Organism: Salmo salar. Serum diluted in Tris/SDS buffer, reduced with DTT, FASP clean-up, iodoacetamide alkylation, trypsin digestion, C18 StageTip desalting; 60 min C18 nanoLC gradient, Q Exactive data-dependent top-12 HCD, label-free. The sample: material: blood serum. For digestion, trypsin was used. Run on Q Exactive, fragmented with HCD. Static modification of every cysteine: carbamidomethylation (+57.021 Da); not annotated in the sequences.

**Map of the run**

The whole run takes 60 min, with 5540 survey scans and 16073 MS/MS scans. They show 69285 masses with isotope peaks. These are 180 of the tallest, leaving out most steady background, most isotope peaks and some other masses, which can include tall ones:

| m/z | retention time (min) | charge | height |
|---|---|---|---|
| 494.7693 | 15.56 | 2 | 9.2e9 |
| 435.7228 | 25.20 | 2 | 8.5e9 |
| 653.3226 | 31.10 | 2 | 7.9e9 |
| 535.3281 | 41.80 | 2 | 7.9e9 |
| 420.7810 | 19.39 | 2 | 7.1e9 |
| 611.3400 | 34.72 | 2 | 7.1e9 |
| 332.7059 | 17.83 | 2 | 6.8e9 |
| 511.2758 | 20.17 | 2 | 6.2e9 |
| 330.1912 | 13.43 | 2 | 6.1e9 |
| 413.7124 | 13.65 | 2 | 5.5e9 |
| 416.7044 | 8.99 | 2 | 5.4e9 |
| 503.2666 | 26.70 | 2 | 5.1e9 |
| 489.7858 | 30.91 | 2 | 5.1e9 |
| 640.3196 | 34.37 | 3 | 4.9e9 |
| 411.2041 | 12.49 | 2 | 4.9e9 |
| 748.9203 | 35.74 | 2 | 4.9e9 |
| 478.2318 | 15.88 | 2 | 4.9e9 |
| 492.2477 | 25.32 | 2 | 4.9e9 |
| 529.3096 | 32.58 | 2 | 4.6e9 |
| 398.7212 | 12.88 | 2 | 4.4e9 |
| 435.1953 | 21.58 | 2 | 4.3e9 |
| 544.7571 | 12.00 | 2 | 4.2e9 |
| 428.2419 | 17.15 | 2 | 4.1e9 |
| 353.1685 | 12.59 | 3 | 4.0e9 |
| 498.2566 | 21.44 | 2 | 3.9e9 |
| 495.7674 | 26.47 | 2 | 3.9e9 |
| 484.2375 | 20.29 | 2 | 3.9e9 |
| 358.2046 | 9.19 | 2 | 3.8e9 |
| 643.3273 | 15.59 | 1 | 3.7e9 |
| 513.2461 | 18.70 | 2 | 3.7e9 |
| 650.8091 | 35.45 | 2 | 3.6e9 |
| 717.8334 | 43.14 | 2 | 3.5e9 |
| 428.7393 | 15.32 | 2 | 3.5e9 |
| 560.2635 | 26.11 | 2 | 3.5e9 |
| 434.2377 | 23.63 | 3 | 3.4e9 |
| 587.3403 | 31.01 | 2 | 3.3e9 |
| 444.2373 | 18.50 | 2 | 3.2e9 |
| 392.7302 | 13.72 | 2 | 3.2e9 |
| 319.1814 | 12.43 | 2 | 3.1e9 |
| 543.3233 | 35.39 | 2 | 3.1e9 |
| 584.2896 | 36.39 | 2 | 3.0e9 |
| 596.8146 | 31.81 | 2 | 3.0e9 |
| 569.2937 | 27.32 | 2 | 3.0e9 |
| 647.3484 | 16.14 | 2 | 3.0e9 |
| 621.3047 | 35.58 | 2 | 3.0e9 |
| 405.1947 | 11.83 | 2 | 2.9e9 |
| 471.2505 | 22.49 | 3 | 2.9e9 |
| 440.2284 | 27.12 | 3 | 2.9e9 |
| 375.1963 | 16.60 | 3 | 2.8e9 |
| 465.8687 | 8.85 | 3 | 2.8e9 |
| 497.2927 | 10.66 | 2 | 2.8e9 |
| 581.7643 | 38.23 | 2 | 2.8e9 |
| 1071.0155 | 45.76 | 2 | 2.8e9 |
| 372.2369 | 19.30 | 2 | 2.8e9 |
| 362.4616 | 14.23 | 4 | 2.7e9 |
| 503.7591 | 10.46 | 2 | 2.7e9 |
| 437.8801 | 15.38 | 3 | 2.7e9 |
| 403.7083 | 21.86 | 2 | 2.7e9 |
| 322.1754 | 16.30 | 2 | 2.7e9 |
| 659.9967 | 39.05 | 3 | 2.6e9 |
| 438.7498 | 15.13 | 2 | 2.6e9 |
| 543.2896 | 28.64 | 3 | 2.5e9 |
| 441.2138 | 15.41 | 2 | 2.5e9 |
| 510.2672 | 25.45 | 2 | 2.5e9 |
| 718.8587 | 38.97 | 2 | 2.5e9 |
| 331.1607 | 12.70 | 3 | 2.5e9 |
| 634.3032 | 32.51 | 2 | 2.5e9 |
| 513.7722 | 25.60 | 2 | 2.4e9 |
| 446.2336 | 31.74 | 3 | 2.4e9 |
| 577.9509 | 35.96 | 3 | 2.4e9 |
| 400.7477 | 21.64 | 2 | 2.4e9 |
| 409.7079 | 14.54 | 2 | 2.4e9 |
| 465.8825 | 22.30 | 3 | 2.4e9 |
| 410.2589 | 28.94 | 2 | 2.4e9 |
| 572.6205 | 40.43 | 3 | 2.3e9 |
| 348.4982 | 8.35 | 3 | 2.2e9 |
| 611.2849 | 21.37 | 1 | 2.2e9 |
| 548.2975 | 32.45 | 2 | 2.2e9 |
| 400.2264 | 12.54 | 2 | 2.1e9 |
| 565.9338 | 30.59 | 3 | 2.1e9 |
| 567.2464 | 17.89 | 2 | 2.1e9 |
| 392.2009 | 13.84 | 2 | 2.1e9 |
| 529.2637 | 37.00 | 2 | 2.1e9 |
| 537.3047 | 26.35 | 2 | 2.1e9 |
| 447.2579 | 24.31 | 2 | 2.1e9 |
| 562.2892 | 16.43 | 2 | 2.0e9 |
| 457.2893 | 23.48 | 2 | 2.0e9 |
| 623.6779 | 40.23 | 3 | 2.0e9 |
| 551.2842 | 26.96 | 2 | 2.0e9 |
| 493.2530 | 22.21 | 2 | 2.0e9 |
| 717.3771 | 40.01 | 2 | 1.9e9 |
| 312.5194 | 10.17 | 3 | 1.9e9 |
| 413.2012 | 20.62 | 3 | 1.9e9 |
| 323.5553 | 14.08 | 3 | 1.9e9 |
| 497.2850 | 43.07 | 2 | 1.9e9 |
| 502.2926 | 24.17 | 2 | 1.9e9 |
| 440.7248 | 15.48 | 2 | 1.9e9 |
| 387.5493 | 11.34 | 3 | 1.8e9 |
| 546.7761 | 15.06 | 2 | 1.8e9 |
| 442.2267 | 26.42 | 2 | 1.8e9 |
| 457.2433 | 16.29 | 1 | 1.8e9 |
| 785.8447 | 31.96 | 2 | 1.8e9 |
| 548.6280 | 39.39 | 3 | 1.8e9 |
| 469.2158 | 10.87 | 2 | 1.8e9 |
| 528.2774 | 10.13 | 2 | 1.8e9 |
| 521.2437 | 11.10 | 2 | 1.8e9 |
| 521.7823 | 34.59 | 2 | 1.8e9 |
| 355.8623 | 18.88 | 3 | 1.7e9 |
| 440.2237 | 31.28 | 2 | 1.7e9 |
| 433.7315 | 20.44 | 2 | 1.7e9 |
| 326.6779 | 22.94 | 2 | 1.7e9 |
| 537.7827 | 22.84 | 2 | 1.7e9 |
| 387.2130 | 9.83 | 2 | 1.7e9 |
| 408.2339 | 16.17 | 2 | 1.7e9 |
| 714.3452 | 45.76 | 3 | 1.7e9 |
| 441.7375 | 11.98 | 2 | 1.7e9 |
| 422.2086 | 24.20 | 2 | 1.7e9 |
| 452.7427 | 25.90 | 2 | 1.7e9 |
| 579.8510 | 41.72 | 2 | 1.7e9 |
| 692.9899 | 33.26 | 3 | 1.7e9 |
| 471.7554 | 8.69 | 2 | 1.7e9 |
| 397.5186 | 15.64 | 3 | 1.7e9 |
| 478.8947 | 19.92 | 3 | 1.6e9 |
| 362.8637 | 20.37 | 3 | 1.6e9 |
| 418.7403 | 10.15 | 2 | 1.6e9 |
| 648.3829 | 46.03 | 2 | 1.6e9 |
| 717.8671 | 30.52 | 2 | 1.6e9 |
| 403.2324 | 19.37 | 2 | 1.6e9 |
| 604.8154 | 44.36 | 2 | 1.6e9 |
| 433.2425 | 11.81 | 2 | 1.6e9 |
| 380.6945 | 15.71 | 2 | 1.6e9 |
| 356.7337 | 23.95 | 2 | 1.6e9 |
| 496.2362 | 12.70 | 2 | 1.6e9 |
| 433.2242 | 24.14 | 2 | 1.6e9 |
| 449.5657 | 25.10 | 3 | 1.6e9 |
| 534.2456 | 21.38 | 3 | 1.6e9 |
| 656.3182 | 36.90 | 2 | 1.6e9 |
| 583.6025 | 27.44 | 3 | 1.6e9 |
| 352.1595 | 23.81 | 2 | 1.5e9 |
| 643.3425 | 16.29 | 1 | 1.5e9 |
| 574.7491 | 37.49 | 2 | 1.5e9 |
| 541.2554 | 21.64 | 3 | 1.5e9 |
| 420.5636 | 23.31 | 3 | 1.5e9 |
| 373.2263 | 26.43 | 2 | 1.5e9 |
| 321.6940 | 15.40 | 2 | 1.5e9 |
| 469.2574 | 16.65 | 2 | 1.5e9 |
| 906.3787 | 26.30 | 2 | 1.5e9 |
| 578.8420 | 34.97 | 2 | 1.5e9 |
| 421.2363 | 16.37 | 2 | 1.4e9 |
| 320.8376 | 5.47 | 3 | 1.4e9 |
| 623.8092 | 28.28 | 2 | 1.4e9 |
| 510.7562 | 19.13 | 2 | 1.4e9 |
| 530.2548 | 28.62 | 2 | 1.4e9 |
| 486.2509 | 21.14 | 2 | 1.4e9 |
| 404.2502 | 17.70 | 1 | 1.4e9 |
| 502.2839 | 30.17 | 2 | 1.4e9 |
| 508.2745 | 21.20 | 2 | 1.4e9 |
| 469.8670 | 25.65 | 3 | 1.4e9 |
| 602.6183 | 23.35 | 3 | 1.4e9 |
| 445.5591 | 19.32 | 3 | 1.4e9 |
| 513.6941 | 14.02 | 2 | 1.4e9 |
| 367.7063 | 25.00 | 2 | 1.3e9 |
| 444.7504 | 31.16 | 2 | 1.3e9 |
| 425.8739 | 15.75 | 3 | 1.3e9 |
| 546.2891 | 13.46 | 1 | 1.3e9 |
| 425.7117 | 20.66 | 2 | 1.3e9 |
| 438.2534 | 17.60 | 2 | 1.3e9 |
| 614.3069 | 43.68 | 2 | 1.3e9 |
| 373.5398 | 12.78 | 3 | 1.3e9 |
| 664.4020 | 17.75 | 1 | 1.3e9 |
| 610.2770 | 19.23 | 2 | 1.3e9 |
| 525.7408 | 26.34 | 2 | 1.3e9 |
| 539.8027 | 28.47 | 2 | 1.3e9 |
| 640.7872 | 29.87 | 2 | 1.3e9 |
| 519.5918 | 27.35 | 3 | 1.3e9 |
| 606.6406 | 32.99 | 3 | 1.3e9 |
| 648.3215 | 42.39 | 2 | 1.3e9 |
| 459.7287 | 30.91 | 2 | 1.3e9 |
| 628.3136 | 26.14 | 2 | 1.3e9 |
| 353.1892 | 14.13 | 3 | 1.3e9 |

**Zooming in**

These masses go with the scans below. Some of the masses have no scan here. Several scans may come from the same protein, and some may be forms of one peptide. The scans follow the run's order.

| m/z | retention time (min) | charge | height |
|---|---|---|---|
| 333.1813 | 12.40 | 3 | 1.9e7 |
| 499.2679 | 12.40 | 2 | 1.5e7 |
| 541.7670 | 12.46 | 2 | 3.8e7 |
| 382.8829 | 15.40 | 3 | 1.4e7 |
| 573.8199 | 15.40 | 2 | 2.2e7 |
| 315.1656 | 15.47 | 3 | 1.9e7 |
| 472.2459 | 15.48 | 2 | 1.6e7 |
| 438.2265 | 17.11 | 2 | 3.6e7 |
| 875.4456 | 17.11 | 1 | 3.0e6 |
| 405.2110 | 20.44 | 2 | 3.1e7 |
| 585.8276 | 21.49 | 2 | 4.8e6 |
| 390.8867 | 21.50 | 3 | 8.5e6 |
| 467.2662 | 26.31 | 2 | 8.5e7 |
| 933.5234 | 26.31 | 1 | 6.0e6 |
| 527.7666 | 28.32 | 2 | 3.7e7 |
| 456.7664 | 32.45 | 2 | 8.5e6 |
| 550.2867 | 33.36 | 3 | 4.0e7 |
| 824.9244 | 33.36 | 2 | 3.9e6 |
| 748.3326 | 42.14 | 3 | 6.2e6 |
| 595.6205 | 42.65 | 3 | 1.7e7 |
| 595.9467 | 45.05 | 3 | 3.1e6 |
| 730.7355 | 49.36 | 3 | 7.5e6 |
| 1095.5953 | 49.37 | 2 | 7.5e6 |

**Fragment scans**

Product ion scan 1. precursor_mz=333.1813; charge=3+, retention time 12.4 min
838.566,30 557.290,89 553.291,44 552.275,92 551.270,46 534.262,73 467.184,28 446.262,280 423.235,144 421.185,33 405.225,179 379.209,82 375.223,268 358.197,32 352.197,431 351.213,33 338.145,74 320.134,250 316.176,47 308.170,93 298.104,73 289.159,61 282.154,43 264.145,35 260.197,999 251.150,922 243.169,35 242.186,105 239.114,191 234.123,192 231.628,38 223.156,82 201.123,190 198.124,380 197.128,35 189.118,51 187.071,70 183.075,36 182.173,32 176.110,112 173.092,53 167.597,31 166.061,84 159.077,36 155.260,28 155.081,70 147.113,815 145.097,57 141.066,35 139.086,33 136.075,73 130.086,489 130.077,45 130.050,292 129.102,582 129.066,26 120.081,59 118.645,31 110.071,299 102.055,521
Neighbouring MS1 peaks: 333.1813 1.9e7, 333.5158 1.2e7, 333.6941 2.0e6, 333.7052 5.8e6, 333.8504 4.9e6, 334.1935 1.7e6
Likeliest peptide: LHTAEADLK (prob. 99%)
Identified fragments:
y1	147.113
y2	260.197
y3	375.223
y4	446.262
b2	251.150
b3	352.197
b4	423.235
b5	552.275
y1-H2O	129.102
y1-NH3	130.086
y2-H2O	242.186
y2-NH3	243.169
y3-NH3	358.197
y5-H2O	557.290
b3-H2O++	167.597
b4-H2O	405.225
b5-H2O	534.262
a2	223.156
internal TA-CO	145.097
internal TA-H2O	155.081
internal AD-CO	159.077
internal TA	173.092
internal AD	187.071
internal HT	239.114
imm. E	102.055
imm. H	110.071

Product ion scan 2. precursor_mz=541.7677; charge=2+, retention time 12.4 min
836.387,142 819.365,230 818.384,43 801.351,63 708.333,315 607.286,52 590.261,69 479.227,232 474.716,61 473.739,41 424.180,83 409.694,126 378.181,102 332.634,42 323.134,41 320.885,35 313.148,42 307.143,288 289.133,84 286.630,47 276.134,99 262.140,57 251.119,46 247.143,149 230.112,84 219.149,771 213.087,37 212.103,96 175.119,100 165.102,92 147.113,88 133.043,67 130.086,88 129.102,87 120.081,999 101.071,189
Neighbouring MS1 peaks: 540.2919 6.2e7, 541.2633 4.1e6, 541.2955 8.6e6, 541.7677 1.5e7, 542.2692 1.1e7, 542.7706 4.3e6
Likeliest peptide: VFQTQTACK (prob. 99%)
Identified fragments:
y1	147.113
y2	307.143
y3	378.181
y4	479.227
y5	607.286
y6	708.333
y7	836.387
b2	247.143
y1-H2O	129.102
y1-NH3	130.086
y2-H2O	289.133
y5-NH3	590.261
y7-H2O	818.384
y7-NH3	819.365
y7-H2O++	409.694
a2	219.149
internal QT-H2O	212.103
internal QT	230.112
internal FQ	276.134
imm. Q	101.071
imm. F	120.081
imm. C(cam)	133.043

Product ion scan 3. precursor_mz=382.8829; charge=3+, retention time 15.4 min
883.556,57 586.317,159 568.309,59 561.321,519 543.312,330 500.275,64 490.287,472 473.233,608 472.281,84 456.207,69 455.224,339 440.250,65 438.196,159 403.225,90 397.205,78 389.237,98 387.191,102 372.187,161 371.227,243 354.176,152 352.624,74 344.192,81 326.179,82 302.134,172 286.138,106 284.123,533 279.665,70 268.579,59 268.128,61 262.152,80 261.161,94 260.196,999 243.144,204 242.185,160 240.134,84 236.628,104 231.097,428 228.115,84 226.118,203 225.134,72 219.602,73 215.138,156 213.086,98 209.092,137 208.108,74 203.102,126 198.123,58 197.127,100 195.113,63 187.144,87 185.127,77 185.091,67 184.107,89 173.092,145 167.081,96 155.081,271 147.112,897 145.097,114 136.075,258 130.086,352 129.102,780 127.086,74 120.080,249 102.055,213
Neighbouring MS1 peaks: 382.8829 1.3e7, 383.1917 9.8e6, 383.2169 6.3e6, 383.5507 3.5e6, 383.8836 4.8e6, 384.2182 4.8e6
Likeliest peptide: NKETLATEIK (prob. 99%)
Identified fragments:
y1	147.112
y2	260.196
y3	389.237
y4	490.287
y5	561.321
b2	243.144
b3	372.187
b4	473.233
b5	586.317
y1-H2O	129.102
y1-NH3	130.086
y2-H2O	242.185
y3-H2O	371.227
y5-H2O	543.312
b2-H2O	225.134
b2-NH3	226.118
b3-H2O	354.176
b4-H2O	455.224
b4-NH3	456.207
b4-H2O++	228.115
b5-H2O	568.309
a3	344.192
internal AT-CO	145.097
internal AT-H2O	155.081
internal AT	173.092
internal LA	185.127
internal TL-CO	187.144
internal TL-H2O	197.127
internal ET-CO	203.102
internal ET-H2O	213.086
internal TL	215.138
internal ET	231.097
internal ATE-H2O	284.123
internal ATE	302.134
imm. E	102.055

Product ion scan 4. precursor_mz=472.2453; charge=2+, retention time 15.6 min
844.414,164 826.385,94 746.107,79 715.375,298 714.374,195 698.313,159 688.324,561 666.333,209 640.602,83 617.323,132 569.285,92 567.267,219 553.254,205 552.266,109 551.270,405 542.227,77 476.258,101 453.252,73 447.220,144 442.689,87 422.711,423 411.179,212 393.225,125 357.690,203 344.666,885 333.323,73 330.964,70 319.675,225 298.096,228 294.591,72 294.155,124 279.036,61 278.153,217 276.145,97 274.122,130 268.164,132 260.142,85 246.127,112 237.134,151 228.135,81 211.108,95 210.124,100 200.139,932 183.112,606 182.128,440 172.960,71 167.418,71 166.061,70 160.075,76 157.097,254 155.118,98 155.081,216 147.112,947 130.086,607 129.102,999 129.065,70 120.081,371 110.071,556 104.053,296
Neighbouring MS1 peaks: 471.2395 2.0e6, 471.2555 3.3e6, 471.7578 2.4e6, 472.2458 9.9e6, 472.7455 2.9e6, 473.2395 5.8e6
Likeliest peptide: VGVHCIMK (prob. 99%)
Identified fragments:
y1	147.112
y2	278.153
y4	551.270
y5	688.324
y5++	344.666
y7	844.414
y7++	422.711
b2	157.097
b4	393.225
b5	553.254
b6	666.333
y1-NH3	130.086
y2-H2O	260.142
a2	129.102
internal VH	237.134
internal CI-CO	246.127
internal CI	274.122
internal GVH	294.155
internal HC	298.096
internal HCI	411.179
imm. M	104.053
imm. H	110.071

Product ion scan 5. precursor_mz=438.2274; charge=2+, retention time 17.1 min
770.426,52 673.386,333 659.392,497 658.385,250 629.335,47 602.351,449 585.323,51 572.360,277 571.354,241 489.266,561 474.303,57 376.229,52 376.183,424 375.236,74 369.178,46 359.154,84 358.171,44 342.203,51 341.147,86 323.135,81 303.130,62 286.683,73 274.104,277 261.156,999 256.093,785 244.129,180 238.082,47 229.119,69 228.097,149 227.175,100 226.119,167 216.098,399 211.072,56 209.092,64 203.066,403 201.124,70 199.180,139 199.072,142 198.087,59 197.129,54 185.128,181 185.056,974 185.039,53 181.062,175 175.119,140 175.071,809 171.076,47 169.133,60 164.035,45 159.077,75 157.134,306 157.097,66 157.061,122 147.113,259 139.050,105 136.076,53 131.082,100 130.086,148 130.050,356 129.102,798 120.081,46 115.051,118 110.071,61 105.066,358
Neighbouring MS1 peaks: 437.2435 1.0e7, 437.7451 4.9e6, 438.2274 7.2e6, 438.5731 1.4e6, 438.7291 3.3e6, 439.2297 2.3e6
Likeliest peptide: DSALLDNK (prob. 99%)
Identified fragments:
y1	147.113
y2	261.156
y3	376.183
y4	489.266
y5	602.351
y6	673.386
b2	203.066
b3	274.104
y1-H2O	129.102
y1-NH3	130.086
y2-NH3	244.129
y3-H2O	358.171
y3-NH3	359.154
y5-NH3	585.323
b2-H2O	185.056
b3-H2O	256.093
b4-H2O	369.178
a2	175.071
internal SA-CO	131.082
internal AL-CO	157.134
internal SA	159.077
internal AL	185.128
internal LL-CO	199.180
internal LD-CO	201.124
internal LL	227.175
internal LD	229.119
internal LLD	342.203

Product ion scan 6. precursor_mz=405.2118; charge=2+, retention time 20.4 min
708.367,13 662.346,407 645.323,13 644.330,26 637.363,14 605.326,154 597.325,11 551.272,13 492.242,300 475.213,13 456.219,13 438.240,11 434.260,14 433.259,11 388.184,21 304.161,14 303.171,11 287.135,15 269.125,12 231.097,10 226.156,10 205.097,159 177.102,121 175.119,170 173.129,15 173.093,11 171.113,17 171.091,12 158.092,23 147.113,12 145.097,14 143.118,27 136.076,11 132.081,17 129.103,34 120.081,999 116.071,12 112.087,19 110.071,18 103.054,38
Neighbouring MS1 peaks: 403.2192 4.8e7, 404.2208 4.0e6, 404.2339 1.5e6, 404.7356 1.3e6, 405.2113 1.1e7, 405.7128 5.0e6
Likeliest peptide: FGLSTER (prob. 99%)
Identified fragments:
y1	175.119
y2	304.161
y4	492.242
y5	605.326
y6	662.346
b2	205.097
y1-NH3	158.092
y2-NH3	287.135
y3-NH3	388.184
y4-NH3	475.213
y6-NH3	645.323
a2	177.102
internal GL-CO	143.118
internal GL	171.113
internal TE	231.097
imm. R-NH3	112.087
imm. F	120.081

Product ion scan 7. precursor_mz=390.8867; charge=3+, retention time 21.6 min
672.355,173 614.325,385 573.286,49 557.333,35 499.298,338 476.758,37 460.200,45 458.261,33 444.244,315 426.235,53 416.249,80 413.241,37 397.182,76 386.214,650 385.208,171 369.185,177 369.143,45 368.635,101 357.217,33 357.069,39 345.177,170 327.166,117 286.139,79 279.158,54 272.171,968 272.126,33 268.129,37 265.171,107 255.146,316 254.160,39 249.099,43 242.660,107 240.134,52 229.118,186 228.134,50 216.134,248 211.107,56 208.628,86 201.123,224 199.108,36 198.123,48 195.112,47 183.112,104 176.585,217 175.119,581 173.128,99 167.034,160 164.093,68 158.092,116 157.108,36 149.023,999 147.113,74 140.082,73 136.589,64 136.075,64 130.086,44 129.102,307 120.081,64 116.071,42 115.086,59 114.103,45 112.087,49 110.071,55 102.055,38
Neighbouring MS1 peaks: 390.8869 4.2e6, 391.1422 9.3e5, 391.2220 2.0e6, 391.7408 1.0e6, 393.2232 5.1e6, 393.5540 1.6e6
Likeliest peptide: SKEVLDINPR (prob. 99%)
Identified fragments:
y1	175.119
y2	272.171
y2++	136.589
y3	386.214
y4	499.298
y5	614.325
b2	216.134
b3	345.177
b4	444.244
b5	557.333
b6	672.355
y1-H2O	157.108
y1-NH3	158.092
y2-H2O	254.160
y2-NH3	255.146
y3-NH3	369.185
b2-H2O	198.123
b2-NH3	199.108
b3-H2O	327.166
b4-H2O	426.235
a4	416.249
precursor-NH3+++	385.208
internal EV-CO	201.123
internal EV-H2O	211.107
internal IN	228.134
internal EV	229.118
imm. E	102.055
imm. R-NH3	112.087

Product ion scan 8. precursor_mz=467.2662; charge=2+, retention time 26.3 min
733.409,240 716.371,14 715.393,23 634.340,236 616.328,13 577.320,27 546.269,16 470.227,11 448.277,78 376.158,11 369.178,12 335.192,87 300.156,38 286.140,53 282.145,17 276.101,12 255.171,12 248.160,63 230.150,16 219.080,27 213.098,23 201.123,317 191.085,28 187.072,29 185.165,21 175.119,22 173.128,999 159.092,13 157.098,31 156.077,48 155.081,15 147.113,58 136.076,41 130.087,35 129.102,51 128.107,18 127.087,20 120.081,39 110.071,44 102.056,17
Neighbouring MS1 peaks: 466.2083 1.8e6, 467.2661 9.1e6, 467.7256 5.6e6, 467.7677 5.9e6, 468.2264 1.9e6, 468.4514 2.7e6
Likeliest peptide: SLVGELSTK (prob. 99%)
Identified fragments:
y1	147.113
y2	248.160
y3	335.192
y4	448.277
y5	577.320
y6	634.340
y7	733.409
b2	201.123
y1-H2O	129.102
y1-NH3	130.087
y2-H2O	230.150
y6-H2O	616.328
y7-H2O	715.393
a2	173.128
internal VG	157.098
internal GE	187.072
internal GEL-H2O	282.145
internal VGE	286.140
internal GEL	300.156
imm. E	102.056

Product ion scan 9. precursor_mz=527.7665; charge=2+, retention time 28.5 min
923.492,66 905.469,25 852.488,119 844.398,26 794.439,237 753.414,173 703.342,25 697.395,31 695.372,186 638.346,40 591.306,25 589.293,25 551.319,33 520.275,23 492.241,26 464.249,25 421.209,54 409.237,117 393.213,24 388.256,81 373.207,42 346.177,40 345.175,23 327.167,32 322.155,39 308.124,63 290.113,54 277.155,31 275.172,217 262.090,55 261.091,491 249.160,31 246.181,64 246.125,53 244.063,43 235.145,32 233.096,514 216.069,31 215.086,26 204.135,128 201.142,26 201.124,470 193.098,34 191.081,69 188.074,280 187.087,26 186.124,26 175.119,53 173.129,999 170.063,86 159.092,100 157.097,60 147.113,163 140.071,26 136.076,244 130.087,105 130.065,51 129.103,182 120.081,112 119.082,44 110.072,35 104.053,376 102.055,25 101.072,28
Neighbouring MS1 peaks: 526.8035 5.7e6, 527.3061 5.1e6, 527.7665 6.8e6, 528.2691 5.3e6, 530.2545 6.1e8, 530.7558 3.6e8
Likeliest peptide: MEVGSYLAGK (prob. 99%)
Identified fragments:
y1	147.113
y2	204.135
y3	275.172
y4	388.256
y5	551.319
y6	638.346
y7	695.372
y8	794.439
y9	923.492
b2	261.091
y1-H2O	129.103
y1-NH3	130.087
y2-H2O	186.124
y9-H2O	905.469
a2	233.096
internal VG	157.097
internal YL-CO	249.160
internal YL	277.155
internal GSY-H2O	290.113
internal GSY	308.124
internal GSYL	421.209
imm. E	102.055
imm. M	104.053
imm. Y	136.076

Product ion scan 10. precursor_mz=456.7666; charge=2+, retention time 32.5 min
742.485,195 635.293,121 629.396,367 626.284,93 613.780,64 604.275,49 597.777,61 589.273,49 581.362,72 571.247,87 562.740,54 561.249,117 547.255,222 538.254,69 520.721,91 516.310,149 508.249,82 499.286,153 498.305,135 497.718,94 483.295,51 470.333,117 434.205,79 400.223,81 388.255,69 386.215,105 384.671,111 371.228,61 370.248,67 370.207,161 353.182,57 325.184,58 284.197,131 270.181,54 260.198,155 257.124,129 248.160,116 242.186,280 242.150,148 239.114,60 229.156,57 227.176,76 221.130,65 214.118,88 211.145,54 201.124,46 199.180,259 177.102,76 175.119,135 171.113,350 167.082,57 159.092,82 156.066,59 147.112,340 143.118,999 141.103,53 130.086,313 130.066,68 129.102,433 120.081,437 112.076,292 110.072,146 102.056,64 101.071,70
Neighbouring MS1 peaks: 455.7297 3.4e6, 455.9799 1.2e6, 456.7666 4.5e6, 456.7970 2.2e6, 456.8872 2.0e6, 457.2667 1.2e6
Likeliest peptide: KTAHSQLK (prob. 30%)
Identified fragments:
y1	147.112
y2	260.198
y3	388.255
y1-H2O	129.102
y1-NH3	130.086
y2-H2O	242.186
y3-H2O	370.248
y3-NH3	371.228
b5-NH3	508.249
imm. Q	101.071
imm. H	110.072

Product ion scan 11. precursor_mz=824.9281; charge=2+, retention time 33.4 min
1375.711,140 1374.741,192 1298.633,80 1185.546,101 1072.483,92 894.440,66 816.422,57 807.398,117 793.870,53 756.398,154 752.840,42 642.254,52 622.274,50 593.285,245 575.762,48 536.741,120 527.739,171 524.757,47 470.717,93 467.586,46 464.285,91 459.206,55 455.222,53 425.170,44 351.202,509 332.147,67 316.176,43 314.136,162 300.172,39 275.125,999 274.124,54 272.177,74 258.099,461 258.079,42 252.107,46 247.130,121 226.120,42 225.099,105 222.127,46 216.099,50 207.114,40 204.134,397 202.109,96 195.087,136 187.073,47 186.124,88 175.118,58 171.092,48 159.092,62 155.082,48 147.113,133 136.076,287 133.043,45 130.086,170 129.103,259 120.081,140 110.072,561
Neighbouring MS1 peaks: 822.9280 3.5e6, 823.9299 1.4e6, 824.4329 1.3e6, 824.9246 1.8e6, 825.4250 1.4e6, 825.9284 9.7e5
Likeliest peptide: HHGPIDAETNLIFGK (prob. 99%)
Identified fragments:
y1	147.113
y2	204.134
y3	351.202
y4	464.285
y13	1374.741
y14++	756.398
b2	275.125
b3	332.147
b10	1072.483
b10++	536.741
b11	1185.546
b11++	593.285
b12	1298.633
y1-H2O	129.103
y1-NH3	130.086
y2-H2O	186.124
b3-H2O	314.136
b9-H2O++	470.717
b10-H2O++	527.739
a2	247.130
precursor-NH3++	816.422
internal GP	155.082
internal DA	187.073
internal HG	195.087
internal TN	216.099
imm. H	110.072
imm. F	120.081

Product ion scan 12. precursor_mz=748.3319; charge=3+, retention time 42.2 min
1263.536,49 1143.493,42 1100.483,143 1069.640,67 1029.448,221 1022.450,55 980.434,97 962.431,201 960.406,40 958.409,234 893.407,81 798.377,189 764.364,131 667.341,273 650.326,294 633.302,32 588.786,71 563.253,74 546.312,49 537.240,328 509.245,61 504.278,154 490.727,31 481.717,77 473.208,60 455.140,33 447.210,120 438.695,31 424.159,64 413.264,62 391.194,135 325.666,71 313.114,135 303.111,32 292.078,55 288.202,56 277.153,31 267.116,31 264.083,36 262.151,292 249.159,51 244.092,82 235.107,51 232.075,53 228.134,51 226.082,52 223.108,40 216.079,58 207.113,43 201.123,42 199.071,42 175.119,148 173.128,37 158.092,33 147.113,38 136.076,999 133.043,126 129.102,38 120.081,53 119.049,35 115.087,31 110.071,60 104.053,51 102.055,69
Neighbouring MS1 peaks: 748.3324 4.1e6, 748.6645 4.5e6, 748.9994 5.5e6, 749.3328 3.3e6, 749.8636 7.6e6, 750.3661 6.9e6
Likeliest peptide: HGDNILNESYAACMYLESR (prob. 99%)
Identified fragments:
y1	175.119
y2	262.151
y3	391.194
y4	504.278
y5	667.341
y6	798.377
y7	958.409
y8	1029.448
y9	1100.483
y10	1263.536
b4	424.159
b5	537.240
b6	650.326
b6++	325.666
b7	764.364
b8	893.407
b8++	447.210
b9	980.434
b9++	490.727
b10	1143.493
y1-NH3	158.092
b6-NH3	633.302
b8-NH3++	438.695
b9-H2O	962.431
b9-H2O++	481.717
b10-H2O++	563.253
a5	509.245
internal YA-CO	207.113
internal NE-H2O	226.082
internal NI	228.134
internal AC	232.075
internal YA	235.107
internal NE	244.092
internal YL-CO	249.159
internal CM-CO	264.083
internal YL	277.153
internal CM	292.078
internal AAC	303.111
internal CMY	455.140
imm. E	102.055
imm. M	104.053
imm. H	110.071
imm. C(cam)	133.043
imm. Y	136.076

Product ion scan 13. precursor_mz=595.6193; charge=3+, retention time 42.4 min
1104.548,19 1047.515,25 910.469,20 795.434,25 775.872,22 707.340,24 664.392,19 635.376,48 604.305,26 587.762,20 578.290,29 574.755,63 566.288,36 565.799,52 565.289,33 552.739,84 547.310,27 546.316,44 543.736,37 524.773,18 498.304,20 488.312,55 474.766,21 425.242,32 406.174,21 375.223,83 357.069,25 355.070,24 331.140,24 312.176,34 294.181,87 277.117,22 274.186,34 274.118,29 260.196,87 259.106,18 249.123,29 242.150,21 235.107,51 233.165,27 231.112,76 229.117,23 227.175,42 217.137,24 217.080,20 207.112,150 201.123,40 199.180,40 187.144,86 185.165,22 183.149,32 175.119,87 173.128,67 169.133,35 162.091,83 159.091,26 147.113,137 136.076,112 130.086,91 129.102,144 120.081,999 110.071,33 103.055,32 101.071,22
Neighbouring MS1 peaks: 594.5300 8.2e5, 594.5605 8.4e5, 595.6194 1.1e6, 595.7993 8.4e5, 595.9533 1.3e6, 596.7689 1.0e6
Likeliest peptide: FSGNGFAGHDMGLSIFK (prob. 99%)
Identified fragments:
y1	147.113
y2	294.181
y7	795.434
y8	910.469
y9	1047.515
y10	1104.548
y15++	775.872
b2	235.107
b4	406.174
y1-H2O	129.102
y1-NH3	130.086
b3-H2O	274.118
a2	207.112
internal LS-CO	173.128
internal LS	201.123
imm. H	110.071
imm. F	120.081

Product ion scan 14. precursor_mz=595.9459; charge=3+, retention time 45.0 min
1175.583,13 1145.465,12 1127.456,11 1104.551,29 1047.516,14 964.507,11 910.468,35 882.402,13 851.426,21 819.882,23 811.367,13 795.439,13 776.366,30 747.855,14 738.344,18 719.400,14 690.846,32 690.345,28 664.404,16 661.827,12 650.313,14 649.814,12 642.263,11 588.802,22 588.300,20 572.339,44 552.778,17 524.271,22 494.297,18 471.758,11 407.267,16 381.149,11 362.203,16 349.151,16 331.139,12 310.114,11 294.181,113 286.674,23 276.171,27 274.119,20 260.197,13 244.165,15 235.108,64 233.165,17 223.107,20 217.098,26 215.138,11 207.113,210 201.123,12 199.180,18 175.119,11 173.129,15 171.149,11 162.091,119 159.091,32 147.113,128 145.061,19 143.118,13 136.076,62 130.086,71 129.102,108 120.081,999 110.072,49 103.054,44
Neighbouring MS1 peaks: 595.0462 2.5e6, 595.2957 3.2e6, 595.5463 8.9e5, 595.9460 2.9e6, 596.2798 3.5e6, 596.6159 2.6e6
Compared with scan 13, the neutral mass is about 0.98 Da heavier. The peaks in common include scan 13's b2, y1, y2, y7, y8 and y10. Moved by the same mass, divided by the ion's charge: scan 13's y15++ to 776.366.
Likeliest peptide: FSGN(+0.98)GFAGHDMGLSIFK (prob. 98%)
Identified fragments:
y1	147.113
y2	294.181
y3	407.267
y4	494.297
y6	664.404
y7	795.439
y8	910.468
y9++	524.271
y10	1104.551
y10++	552.778
y11	1175.583
y11++	588.300
y12++	661.827
y13++	690.345
y14++	747.855
y15++	776.366
y16++	819.882
b2	235.108
y1-H2O	129.102
y1-NH3	130.086
y2-H2O	276.171
b2-H2O	217.098
b3-H2O	274.119
a2	207.113
internal SG	145.061
internal LS-CO	173.129
internal LS	201.123
internal GHD	310.114
internal AGHD	381.149
imm. H	110.072
imm. F	120.081
y11++ 13C	588.802
y13++ 13C	690.846

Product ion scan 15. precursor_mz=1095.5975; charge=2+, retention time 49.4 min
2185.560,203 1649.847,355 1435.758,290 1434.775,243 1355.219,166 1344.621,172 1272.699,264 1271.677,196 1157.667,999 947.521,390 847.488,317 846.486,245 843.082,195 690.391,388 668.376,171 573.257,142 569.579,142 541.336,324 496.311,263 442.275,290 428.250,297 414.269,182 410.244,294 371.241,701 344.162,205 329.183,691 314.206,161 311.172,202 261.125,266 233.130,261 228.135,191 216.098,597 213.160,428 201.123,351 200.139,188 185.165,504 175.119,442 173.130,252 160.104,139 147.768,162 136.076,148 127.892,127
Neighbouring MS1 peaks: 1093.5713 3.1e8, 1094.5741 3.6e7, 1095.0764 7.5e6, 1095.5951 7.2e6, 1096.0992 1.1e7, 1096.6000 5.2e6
Likeliest peptide: VLTNIGSAYNPITGVFTAPVR (prob. 99%)
Identified fragments:
y1	175.119
y3	371.241
y4	442.275
y6	690.391
y8	846.486
y9	947.521
y11	1157.667
y13	1434.775
y16	1649.847
b2	213.160
b3	314.206
b4	428.250
b5	541.336
b4-H2O	410.244
a2	185.165
internal NI-CO	200.139
internal TN	216.098
internal NI	228.135
internal LTN-H2O	311.172
internal LTN	329.183
imm. Y	136.076

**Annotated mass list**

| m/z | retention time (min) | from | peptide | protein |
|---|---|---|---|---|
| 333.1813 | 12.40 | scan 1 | LHTAEADLK | Complement C1q-like protein 2 (A0A1S3SEM2) |
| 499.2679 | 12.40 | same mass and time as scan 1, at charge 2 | LHTAEADLK | Complement C1q-like protein 2 (A0A1S3SEM2) |
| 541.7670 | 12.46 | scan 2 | VFQTQTACK | apom |
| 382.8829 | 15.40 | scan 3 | NKETLATEIK | GSTA |
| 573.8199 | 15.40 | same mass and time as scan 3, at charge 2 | NKETLATEIK | GSTA |
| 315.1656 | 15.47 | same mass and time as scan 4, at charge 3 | VGVHCIMK | apom |
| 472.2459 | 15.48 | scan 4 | VGVHCIMK | apom |
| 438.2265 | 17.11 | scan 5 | DSALLDNK | apom |
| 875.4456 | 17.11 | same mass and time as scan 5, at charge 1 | DSALLDNK | apom |
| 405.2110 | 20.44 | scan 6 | FGLSTER | GSTA |
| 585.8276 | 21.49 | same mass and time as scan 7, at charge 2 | SKEVLDINPR | GSTA |
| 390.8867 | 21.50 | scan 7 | SKEVLDINPR | GSTA |
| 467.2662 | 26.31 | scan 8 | SLVGELSTK | Complement C1q-like protein 2 (A0A1S3SEM2) |
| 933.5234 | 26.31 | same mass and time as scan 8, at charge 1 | SLVGELSTK | Complement C1q-like protein 2 (A0A1S3SEM2) |
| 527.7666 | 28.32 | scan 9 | MEVGSYLAGK | GSTA |
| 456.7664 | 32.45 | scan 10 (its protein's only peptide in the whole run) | KTAHSQLK (only a guess) | E3 ubiquitin-protein ligase TRIM39-like isoform X1 (A0ABM3DF25), if the peptide is right (rests on one peptide) |
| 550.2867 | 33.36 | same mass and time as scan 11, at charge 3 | HHGPIDAETNLIFGK | Complement C1q-like protein 2 (A0A1S3SEM2) |
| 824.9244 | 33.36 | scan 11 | HHGPIDAETNLIFGK | Complement C1q-like protein 2 (A0A1S3SEM2) |
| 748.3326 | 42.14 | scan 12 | HGDNILNESYAACMYLESR | GSTA |
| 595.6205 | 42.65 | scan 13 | FSGNGFAGHDMGLSIFK | Complement C1q-like protein 2 (A0A1S3SEM2) |
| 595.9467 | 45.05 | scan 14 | FSGN(+0.98)GFAGHDMGLSIFK | Complement C1q-like protein 2 (A0A1S3SEM2) |
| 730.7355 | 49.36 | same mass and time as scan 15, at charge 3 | VLTNIGSAYNPITGVFTAPVR | Complement C1q-like protein 2 (A0A1S3SEM2) |
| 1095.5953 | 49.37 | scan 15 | VLTNIGSAYNPITGVFTAPVR | Complement C1q-like protein 2 (A0A1S3SEM2) |

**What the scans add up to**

- Scans 1, 8, 11, 13, 14 and 15: 5 peptides of Complement C1q-like protein 2 (LOC106609001, A0A1S3SEM2). These scans cover residues 40-57, 89-124 and 131-147 of its 211 residues.
- Scans 2, 4 and 5: 3 peptides of Apolipoprotein M (apom, A0A1S3NZG5). These scans cover residues 87-94, 158-165 and 169-177 of its 198 residues.
- Scans 3, 6, 7, 9 and 12: 5 peptides of Glutathione S-transferase A (GSTA, B9EM96). These scans cover residues 45-54, 62-80, 136-145, 154-163 and 182-188 of its 226 residues.